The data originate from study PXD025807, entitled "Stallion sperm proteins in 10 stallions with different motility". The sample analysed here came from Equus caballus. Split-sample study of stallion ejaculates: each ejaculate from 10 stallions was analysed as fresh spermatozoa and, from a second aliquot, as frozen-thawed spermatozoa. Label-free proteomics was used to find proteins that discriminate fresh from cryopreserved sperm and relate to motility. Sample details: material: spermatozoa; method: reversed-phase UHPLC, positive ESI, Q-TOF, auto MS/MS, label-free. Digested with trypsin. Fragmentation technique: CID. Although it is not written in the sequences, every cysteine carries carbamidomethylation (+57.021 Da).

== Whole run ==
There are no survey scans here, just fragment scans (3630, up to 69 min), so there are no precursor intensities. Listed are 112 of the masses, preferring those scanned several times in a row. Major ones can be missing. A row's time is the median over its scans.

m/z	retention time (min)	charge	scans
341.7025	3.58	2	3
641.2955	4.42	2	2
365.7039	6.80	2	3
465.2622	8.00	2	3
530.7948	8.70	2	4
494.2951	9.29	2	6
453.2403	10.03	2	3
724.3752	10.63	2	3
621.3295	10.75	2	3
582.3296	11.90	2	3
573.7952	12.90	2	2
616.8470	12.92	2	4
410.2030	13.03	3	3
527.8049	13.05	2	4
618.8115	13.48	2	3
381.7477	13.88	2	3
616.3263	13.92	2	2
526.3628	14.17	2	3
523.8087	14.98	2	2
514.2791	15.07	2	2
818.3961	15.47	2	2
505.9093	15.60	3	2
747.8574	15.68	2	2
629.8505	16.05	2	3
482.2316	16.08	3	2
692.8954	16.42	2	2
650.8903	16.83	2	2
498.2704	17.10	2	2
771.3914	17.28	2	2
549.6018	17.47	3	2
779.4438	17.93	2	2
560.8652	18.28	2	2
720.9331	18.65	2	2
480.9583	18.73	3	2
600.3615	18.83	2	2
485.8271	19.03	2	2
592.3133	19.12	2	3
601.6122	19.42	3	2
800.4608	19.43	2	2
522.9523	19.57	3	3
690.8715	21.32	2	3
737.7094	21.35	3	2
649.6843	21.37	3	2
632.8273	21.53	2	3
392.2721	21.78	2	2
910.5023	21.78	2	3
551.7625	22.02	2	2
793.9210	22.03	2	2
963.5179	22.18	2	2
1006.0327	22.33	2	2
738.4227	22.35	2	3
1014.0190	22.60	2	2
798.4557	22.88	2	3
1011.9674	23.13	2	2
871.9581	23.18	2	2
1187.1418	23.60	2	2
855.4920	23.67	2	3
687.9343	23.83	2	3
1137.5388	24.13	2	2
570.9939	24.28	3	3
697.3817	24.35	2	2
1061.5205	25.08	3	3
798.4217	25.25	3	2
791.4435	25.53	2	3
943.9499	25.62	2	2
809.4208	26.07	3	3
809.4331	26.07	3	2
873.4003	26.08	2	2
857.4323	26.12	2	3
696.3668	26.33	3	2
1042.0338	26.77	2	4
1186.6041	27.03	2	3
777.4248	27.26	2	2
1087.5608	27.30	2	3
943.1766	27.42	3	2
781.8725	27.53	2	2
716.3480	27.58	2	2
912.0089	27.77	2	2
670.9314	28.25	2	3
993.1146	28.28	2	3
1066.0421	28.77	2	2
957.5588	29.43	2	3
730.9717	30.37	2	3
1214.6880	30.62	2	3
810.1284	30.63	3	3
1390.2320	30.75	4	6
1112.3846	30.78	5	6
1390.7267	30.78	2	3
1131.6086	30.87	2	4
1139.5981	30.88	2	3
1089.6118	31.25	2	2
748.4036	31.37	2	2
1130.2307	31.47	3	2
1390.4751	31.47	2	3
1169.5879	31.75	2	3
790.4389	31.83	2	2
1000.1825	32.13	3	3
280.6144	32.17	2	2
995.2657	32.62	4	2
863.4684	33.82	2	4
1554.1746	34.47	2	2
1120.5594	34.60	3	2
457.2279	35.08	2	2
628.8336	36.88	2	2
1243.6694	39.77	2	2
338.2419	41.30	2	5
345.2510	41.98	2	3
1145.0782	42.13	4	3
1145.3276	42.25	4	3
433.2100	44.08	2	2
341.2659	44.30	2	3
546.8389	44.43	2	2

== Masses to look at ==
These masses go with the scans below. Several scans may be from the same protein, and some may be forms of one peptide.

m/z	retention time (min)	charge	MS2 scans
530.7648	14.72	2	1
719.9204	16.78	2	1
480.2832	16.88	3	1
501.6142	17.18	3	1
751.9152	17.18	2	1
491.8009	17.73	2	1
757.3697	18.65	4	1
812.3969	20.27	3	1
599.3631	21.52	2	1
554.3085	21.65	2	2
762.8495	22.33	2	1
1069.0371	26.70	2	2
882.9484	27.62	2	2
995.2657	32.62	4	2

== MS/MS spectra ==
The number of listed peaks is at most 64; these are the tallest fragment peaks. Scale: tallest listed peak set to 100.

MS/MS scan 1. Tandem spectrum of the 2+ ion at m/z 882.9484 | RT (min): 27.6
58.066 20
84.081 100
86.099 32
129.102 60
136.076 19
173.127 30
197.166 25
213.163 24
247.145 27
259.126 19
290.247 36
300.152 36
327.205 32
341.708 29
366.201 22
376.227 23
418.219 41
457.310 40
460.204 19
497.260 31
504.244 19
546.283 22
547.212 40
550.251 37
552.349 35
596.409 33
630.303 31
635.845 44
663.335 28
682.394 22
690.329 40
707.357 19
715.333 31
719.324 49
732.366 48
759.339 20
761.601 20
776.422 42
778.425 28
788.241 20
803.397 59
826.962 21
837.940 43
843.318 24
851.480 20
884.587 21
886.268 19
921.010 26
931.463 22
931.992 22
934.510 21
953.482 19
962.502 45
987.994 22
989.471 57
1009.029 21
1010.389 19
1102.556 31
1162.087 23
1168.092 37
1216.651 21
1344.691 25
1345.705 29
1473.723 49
Assignment: KYEELLWAWQGWR (confidence 99%)
Peak annotations: 84.081 = immonium K-NH3; 86.099 = immonium L/I; 136.076 = immonium Y; 418.219 = y3; 546.283 = y4; 550.251 = b4; 663.335 = b5; 715.333 = y5-NH3; 732.366 = y5; 776.422 = b6; 803.397 = y6; 934.510 = a7; 962.502 = b7; 989.471 = y7; 1102.556 = y8; 1344.691 = y10; 1345.705 = y10 M+1; 1473.723 = y11

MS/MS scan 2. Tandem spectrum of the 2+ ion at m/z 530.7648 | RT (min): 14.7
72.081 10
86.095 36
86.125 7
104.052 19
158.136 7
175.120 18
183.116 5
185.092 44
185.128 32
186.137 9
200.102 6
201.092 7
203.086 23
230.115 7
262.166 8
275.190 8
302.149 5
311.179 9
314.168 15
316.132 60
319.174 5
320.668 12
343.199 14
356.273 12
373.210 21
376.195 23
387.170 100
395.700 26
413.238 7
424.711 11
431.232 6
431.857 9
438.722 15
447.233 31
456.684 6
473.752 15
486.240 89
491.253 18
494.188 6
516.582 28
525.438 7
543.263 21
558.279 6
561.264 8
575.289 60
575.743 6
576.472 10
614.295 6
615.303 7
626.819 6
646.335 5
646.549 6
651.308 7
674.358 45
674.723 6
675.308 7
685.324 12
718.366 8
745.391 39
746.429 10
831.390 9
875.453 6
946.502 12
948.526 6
Assignment: (ac)-AAMAVGAAGGSR (confidence 99%)
Peak annotations: 72.081 = immonium V; 104.052 = immonium M; 175.120 = y1; 185.092 = b2; 200.102 = internal GAA; 203.086 = internal AM; 302.149 = y3-NH3; 316.132 = b3; 319.174 = y3; 376.195 = y4; 387.170 = b4; 438.722 = y10 2+; 447.233 = y5; 486.240 = b5; 543.263 = b6; 575.289 = y7; 614.295 = b7; 674.358 = y8; 685.324 = b8; 745.391 = y9

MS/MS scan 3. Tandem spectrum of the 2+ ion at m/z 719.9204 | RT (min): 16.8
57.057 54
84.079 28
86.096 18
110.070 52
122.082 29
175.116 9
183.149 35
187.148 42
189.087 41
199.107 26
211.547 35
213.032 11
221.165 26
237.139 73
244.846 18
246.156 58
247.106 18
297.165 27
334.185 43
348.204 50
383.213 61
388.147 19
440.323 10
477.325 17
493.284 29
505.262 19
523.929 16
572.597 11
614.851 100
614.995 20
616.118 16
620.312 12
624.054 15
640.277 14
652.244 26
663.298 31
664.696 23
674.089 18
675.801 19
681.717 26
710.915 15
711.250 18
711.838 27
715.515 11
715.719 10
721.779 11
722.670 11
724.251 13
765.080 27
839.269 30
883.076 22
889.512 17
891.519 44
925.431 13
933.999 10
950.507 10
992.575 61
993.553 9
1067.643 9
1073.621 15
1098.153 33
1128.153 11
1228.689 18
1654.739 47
Assignment: LPHVTPAQIVHAR (confidence 99%)
Peak annotations: 86.096 = immonium L/I; 110.070 = immonium H; 175.116 = y1; 183.149 = a2; 246.156 = y2; 348.204 = b3; 383.213 = y3; 614.851 = y11 2+; 710.915 = parent-H2O 2+; 891.519 = y8; 992.575 = y9; 1073.621 = y10-H2O; 1228.689 = y11

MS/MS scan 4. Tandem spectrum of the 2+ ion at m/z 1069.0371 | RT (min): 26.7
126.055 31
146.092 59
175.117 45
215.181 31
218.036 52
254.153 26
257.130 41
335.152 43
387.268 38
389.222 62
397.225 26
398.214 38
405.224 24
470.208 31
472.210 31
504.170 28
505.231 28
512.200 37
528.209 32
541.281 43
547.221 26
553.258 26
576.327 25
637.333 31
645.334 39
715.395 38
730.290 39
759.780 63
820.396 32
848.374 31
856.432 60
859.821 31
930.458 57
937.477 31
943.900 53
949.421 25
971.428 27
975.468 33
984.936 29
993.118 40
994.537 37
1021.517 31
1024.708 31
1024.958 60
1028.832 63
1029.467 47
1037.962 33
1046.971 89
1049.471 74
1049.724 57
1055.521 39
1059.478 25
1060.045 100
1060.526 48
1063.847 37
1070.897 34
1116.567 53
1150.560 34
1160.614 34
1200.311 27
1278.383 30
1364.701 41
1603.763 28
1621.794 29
Assignment: LFQQQQFTFIAALEHCR (confidence 90%)
Peak annotations: 175.117 = y1; 335.152 = y2; 389.222 = b3; 472.210 = y3; 645.334 = b5; 930.458 = y15-NH3 2+; 1021.517 = b8; 1060.045 = parent-H2O 2+; 1060.526 = parent-NH3 2+; 1116.567 = y9; 1150.560 = b9-H2O; 1364.701 = y11; 1603.763 = y13-NH3

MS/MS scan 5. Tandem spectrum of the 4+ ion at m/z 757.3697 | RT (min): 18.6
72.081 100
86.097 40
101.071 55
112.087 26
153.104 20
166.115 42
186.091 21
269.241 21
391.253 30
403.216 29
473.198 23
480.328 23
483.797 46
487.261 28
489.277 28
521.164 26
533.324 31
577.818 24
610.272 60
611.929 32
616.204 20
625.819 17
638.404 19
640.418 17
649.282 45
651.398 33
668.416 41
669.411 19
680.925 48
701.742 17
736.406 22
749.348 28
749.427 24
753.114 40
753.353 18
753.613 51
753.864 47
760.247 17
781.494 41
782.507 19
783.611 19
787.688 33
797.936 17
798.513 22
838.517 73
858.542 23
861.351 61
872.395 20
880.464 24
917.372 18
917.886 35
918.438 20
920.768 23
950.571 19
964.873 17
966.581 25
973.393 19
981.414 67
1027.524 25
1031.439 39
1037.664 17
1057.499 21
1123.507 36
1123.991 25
Assignment: IRPITSIGQVQNYMEHHCNNSTDRR (confidence 90%)
Peak annotations: 72.081 = immonium V; 86.097 = immonium L/I; 101.071 = immonium Q; 112.087 = immonium R-NH3; 166.115 = y2 2+; 391.253 = b7 2+; 480.328 = b4; 483.797 = b9 2+; 533.324 = b10 2+; 611.929 = y14 3+; 640.418 = a6; 651.398 = b6-NH3; 668.416 = b6; 753.114 = parent-NH3 4+; 781.494 = b7; 838.517 = b8; 917.372 = y14 2+; 966.581 = b9; 981.414 = y15 2+; 1123.507 = y18 2+

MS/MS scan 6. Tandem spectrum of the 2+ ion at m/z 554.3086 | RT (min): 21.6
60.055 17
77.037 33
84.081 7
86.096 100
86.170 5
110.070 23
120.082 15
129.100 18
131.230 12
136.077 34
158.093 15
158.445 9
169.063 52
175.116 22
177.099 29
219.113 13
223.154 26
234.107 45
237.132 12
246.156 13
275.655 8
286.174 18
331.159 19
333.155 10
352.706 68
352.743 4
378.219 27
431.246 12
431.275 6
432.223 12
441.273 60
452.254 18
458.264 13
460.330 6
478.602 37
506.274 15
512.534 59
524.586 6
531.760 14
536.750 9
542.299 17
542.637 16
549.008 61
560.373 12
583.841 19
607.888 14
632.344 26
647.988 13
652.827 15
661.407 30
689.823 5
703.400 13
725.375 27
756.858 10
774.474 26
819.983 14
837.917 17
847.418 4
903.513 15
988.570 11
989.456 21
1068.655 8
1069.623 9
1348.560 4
Assignment: no reliable match

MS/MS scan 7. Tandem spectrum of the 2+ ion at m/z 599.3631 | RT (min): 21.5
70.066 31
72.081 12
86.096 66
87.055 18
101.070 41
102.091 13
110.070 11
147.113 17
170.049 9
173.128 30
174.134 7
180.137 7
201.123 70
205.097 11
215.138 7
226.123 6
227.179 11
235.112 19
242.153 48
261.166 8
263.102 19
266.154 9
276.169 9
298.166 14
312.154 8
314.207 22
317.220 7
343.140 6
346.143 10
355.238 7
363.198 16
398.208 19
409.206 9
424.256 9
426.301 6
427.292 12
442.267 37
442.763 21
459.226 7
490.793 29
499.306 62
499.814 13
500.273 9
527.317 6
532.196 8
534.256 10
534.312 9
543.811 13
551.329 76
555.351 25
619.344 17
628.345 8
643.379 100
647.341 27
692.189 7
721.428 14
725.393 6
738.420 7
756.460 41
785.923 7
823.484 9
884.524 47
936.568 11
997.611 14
Assignment: SLLQLPQTAVK (confidence 99%)
Peak annotations: 70.066 = immonium P; 72.081 = immonium V; 86.096 = immonium L/I; 101.070 = immonium Q; 147.113 = y1; 173.128 = a2; 174.134 = a2 M+1; 201.123 = b2; 314.207 = b3; 317.220 = y3; 355.238 = internal LLQ; 424.256 = b4-H2O; 442.267 = b4; 442.763 = y8 2+; 490.793 = y9-NH3 2+; 499.306 = y9 2+; 555.351 = b5; 643.379 = y6; 756.460 = y7; 884.524 = y8; 997.611 = y9

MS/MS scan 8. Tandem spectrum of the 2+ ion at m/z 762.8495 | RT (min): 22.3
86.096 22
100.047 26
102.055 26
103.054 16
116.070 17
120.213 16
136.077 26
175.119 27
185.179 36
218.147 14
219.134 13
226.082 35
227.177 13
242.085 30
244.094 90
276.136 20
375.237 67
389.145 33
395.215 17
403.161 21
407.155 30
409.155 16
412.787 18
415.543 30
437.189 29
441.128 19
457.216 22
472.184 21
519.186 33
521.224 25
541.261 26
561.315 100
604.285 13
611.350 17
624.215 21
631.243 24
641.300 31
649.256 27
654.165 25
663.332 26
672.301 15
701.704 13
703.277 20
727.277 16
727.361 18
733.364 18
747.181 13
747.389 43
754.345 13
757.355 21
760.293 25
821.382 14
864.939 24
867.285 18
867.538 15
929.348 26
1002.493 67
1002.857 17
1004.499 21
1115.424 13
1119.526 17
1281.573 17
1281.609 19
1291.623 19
Assignment: ENYNQEWWSLR (confidence 99%)
Peak annotations: 86.096 = immonium L/I; 102.055 = a1; 136.077 = immonium Y; 175.119 = y1; 226.082 = b2-H2O; 244.094 = b2; 375.237 = y3; 389.145 = b3-H2O; 407.155 = b3; 561.315 = y4; 631.243 = b5-H2O; 641.300 = y9 2+; 649.256 = b5; 747.389 = y5; 754.345 = parent-NH3 2+; 760.293 = b6-H2O; 1004.499 = y7; 1281.609 = y9

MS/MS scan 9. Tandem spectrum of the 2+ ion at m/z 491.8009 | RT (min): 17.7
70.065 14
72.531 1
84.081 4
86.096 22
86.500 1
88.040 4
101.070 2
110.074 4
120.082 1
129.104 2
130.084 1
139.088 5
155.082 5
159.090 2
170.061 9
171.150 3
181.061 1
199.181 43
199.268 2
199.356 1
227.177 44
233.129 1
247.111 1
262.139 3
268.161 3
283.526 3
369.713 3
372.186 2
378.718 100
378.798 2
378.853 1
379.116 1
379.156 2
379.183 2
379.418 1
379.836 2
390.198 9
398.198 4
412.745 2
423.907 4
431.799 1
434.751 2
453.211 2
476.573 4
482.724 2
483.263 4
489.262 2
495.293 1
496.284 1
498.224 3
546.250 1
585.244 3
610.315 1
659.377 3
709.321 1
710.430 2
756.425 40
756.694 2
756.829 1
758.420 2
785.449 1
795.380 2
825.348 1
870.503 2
Assignment: ILPGLVQDK (confidence 95%)
Peak annotations: 70.065 = immonium P; 84.081 = immonium K-NH3; 86.096 = immonium L/I; 88.040 = immonium D; 101.070 = immonium Q; 130.084 = y1-NH3; 155.082 = internal PG; 199.181 = a2; 227.177 = b2; 262.139 = y2; 369.713 = y7-H2O 2+; 372.186 = y3-H2O; 378.718 = y7 2+; 390.198 = y3; 489.262 = y4; 495.293 = internal PGLVQ; 610.315 = internal PGLVQD; 659.377 = y6; 756.425 = y7

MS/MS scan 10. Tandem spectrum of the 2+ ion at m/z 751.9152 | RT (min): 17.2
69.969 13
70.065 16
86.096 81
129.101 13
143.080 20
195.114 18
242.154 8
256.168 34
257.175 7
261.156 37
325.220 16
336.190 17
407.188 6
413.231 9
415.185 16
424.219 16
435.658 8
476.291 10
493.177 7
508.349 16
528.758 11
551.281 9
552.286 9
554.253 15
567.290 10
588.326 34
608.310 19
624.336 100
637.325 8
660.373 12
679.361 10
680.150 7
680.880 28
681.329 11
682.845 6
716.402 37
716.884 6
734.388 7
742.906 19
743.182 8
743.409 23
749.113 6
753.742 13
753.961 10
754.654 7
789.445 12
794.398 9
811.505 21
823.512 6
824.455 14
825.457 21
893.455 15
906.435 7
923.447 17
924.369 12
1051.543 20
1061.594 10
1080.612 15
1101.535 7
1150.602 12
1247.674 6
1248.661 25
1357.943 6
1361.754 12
Assignment: AALPVKELQEYNK (confidence 99%)
Peak annotations: 70.065 = immonium P; 86.096 = immonium L/I; 129.101 = y1-H2O; 143.080 = b2; 256.168 = b3; 261.156 = y2; 407.188 = y3-NH3; 424.219 = y3; 567.290 = y9-NH3 2+; 624.336 = y10 2+; 680.880 = y11 2+; 681.329 = y5; 716.402 = y12 2+; 742.906 = parent-H2O 2+; 743.409 = parent-NH3 2+; 794.398 = y6; 906.435 = y7-NH3; 923.447 = y7; 1051.543 = y8; 1061.594 = b10-H2O; 1150.602 = y9; 1247.674 = y10

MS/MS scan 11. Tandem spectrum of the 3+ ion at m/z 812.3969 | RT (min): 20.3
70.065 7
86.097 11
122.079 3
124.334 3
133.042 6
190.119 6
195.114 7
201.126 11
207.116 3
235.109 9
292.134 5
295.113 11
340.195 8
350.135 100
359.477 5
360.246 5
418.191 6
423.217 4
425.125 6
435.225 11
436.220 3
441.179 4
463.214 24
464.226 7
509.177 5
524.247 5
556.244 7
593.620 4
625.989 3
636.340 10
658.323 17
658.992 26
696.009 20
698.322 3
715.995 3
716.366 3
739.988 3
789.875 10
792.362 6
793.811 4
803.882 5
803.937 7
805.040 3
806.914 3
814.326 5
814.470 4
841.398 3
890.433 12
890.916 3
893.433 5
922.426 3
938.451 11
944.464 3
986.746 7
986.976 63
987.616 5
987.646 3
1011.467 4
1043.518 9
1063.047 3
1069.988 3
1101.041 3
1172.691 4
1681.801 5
Assignment: SFDIPPPPMDEKHPYYSSISK (confidence 90%)
Peak annotations: 70.065 = immonium P; 86.097 = immonium L/I; 195.114 = internal PP; 207.116 = a2; 235.109 = b2; 350.135 = b3; 435.225 = a4; 441.179 = internal PPMD; 463.214 = b4; 464.226 = y8-NH3 2+; 698.322 = internal PPMDEK; 841.398 = y14 2+; 938.451 = y16 2+; 944.464 = y8; 986.976 = y17 2+; 1043.518 = y18 2+; 1101.041 = y19 2+; 1681.801 = y14

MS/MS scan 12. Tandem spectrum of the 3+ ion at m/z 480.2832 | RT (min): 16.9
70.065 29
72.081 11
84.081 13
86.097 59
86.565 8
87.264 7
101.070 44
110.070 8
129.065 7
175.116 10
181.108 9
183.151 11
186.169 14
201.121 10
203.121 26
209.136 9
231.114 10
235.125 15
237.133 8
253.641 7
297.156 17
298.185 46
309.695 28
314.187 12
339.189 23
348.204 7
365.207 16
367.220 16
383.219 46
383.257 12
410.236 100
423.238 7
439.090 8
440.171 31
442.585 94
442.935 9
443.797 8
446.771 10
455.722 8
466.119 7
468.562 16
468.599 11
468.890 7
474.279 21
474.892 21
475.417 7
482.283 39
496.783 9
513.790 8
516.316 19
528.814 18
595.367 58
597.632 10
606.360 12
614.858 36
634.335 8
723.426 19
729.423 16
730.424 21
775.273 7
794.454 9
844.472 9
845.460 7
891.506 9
Same neutral mass as scan 3, at another charge and at about the same time. Recurring here: scan 3's b3, y1, y3, y8 and y11 2+.
Assignment: LPHVTPAQIVHAR (confidence 99%)
Peak annotations: 70.065 = immonium P; 72.081 = immonium V; 86.097 = immonium L/I; 101.070 = immonium Q; 110.070 = immonium H; 175.116 = y1; 183.151 = a2; 297.156 = internal PAQ; 298.185 = y5 2+; 314.187 = b6-H2O 2+; 348.204 = b3; 365.207 = y3-H2O; 383.219 = y3; 410.236 = y11 3+; 442.585 = y12 3+; 474.279 = parent-H2O 3+; 482.283 = y4; 496.783 = y9 2+; 528.814 = b10 2+; 595.367 = y5; 614.858 = y11 2+; 723.426 = y6; 794.454 = y7; 844.472 = b8; 891.506 = y8

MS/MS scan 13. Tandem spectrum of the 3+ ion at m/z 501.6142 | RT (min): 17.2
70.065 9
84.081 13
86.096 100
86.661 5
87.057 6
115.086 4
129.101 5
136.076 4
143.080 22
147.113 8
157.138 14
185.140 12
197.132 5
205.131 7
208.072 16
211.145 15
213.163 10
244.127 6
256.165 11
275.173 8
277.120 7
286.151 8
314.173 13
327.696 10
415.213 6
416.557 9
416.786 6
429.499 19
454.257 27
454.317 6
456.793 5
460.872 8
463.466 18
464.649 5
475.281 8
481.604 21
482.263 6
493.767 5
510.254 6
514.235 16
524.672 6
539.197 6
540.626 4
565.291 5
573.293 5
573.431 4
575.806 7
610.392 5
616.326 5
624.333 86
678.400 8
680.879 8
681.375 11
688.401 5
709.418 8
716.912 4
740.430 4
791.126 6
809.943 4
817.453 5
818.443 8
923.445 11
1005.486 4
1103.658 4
The same neutral mass as scan 10, in a different charge state and at about the same time. Recurring here: scan 10's b2, b3, y7, y10 2+ and y11 2+.
Assignment: AALPVKELQEYNK (confidence 99%)
Peak annotations: 70.065 = immonium P; 84.081 = immonium K-NH3; 86.096 = immonium L/I; 115.086 = a2; 129.101 = y1-H2O; 136.076 = immonium Y; 143.080 = b2; 147.113 = y1; 244.127 = y2-NH3; 256.165 = b3; 416.557 = y10 3+; 575.806 = y9 2+; 624.333 = y10 2+; 680.879 = y11 2+; 681.375 = y11 2+ M+1; 709.418 = b7; 923.445 = y7

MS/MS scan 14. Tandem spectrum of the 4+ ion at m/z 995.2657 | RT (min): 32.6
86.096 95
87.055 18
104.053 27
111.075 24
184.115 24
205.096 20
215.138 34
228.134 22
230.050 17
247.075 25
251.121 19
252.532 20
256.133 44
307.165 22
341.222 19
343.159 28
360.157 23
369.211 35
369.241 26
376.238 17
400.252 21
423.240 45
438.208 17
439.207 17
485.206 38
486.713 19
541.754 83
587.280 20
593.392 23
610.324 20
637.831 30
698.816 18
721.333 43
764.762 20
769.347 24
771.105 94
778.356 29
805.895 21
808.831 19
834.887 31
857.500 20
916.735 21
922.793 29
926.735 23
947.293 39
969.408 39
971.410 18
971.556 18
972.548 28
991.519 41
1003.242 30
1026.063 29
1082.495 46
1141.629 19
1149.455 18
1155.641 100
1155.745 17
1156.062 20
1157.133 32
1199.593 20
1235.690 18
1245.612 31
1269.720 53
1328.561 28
Assignment: HLEGMSDQAIMDLNLPTGIPIVYELDAALKPTKPMR (confidence 60%)
Peak annotations: 86.096 = immonium L/I; 87.055 = immonium N; 104.053 = immonium M; 343.159 = internal DLN; 360.157 = internal IMD; 369.211 = internal LPTG; 485.206 = b9 2+; 541.754 = b10 2+; 721.333 = b13 2+; 769.347 = b14-H2O 2+; 778.356 = b14 2+; 834.887 = b15 2+; 857.500 = y7; 969.408 = b9; 971.556 = y17 2+; 1082.495 = b10; 1155.641 = y21 2+; 1328.561 = b12

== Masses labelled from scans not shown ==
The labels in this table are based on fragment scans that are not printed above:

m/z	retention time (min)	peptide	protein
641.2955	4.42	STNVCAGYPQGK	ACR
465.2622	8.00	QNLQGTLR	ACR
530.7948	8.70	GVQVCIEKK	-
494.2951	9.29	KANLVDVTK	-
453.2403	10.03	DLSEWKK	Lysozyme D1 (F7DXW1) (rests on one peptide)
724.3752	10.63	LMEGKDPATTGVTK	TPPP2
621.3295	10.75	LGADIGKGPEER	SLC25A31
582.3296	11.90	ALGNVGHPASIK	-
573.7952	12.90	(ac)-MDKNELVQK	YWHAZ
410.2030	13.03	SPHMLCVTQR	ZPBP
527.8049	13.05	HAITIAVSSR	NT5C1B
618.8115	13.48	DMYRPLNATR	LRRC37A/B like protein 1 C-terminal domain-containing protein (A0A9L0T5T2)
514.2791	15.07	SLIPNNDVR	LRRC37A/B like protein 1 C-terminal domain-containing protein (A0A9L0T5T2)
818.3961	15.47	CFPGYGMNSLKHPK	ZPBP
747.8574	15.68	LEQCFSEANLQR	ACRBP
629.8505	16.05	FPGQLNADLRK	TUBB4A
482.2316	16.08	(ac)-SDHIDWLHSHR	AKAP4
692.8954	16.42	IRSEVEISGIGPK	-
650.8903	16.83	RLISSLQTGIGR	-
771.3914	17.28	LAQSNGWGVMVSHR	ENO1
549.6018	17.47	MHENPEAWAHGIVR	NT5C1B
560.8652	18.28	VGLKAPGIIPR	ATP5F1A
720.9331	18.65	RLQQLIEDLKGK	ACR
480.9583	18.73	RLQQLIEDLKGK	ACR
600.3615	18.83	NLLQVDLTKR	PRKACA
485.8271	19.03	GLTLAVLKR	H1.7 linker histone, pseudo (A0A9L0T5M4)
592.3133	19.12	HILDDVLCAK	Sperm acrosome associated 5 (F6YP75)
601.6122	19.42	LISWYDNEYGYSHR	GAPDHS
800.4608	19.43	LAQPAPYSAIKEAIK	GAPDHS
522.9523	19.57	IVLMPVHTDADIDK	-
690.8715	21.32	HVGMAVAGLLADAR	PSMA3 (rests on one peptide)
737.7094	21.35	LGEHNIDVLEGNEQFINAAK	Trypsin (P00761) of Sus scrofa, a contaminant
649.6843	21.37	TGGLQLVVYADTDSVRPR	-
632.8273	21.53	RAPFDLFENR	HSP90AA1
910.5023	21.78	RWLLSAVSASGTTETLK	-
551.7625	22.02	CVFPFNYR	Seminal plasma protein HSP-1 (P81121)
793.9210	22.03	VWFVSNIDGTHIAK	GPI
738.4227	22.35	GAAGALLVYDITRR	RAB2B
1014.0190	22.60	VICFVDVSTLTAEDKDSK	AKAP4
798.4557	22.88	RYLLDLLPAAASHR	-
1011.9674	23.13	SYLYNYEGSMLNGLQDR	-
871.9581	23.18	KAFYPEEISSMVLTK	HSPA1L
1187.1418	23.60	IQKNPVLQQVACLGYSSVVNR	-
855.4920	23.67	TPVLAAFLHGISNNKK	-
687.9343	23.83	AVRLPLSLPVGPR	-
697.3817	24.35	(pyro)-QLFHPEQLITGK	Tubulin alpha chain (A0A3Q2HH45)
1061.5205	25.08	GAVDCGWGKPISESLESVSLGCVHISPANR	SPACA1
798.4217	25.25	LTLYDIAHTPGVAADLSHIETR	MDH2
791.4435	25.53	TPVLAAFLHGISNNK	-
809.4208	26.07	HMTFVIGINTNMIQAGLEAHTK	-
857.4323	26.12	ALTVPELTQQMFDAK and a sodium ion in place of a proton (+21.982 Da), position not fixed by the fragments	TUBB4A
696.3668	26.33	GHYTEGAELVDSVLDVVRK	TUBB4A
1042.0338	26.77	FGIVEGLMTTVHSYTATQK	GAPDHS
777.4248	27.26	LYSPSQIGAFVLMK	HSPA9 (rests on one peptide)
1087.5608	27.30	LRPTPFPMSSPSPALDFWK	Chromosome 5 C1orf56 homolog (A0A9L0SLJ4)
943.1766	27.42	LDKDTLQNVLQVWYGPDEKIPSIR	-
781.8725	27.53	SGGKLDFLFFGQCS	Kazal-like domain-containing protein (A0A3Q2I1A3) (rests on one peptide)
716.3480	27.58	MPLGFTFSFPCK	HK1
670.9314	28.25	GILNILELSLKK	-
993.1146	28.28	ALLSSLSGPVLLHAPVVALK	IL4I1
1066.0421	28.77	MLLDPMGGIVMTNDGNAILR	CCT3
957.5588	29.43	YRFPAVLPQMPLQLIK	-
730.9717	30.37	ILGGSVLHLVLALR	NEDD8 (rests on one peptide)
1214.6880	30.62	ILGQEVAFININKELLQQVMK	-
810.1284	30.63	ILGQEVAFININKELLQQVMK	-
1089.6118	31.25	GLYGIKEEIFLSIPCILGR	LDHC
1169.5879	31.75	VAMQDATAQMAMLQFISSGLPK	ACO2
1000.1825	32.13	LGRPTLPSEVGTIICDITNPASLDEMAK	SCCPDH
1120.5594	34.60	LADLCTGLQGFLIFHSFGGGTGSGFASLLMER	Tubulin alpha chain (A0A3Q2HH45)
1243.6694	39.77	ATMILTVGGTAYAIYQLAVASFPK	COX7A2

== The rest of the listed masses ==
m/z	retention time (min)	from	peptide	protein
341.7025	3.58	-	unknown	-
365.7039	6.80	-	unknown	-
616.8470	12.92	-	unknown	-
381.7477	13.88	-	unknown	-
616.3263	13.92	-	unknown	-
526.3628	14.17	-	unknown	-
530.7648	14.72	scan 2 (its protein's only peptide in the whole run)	(ac)-AAMAVGAAGGSR	PRMT5 (rests on one peptide)
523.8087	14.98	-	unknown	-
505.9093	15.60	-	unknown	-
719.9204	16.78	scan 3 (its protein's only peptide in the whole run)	LPHVTPAQIVHAR	RSPH6A (rests on one peptide)
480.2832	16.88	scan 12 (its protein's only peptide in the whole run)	LPHVTPAQIVHAR	RSPH6A (rests on one peptide)
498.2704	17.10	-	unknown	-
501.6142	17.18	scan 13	AALPVKELQEYNK	ACE
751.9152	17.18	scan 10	AALPVKELQEYNK	ACE
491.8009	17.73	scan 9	ILPGLVQDK	BPI fold-containing family A member 1 (A0A5F5PKG3)
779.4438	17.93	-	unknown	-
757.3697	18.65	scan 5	IRPITSIGQVQNYMEHHCNNSTDRR	SPACA9
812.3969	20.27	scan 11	SFDIPPPPMDEKHPYYSSISK	PGAM2
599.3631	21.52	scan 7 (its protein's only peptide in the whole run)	SLLQLPQTAVK	TSC22D4 (rests on one peptide)
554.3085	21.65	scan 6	unknown	-
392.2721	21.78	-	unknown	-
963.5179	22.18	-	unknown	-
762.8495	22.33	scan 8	ENYNQEWWSLR	ACE
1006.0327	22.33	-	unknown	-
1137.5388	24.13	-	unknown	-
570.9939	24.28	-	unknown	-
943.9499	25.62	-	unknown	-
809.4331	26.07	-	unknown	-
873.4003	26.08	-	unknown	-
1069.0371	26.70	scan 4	LFQQQQFTFIAALEHCR	SPACA9
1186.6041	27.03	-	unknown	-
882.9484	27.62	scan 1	KYEELLWAWQGWR	ACE
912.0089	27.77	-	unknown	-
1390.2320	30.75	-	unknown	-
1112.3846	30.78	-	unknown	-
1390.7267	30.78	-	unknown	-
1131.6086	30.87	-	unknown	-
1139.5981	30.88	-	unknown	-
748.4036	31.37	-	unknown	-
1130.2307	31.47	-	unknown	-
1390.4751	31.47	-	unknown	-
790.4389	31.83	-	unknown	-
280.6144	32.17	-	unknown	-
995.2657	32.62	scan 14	HLEGMSDQAIMDLNLPTGIPIVYELDAALKPTKPMR (uncertain)	PGAM2, if the peptide is right
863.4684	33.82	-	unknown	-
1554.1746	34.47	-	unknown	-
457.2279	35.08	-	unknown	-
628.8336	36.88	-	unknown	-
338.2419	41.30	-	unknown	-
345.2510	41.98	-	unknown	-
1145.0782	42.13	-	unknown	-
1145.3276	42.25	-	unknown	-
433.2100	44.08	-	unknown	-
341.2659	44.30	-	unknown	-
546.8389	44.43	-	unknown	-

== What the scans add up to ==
- Scans 1, 8, 10 and 13: 3 peptides of Angiotensin-converting enzyme (ACE, F6ZSR4). These scans cover residues 750-762, 799-811 and 1104-1114 of its 1326 residues.
- Scans 4 and 5: 2 peptides of Sperm acrosome associated 9 (SPACA9, A0A5F5Q2M0). These scans cover residues 17-33 and 40-64 of its 168 residues.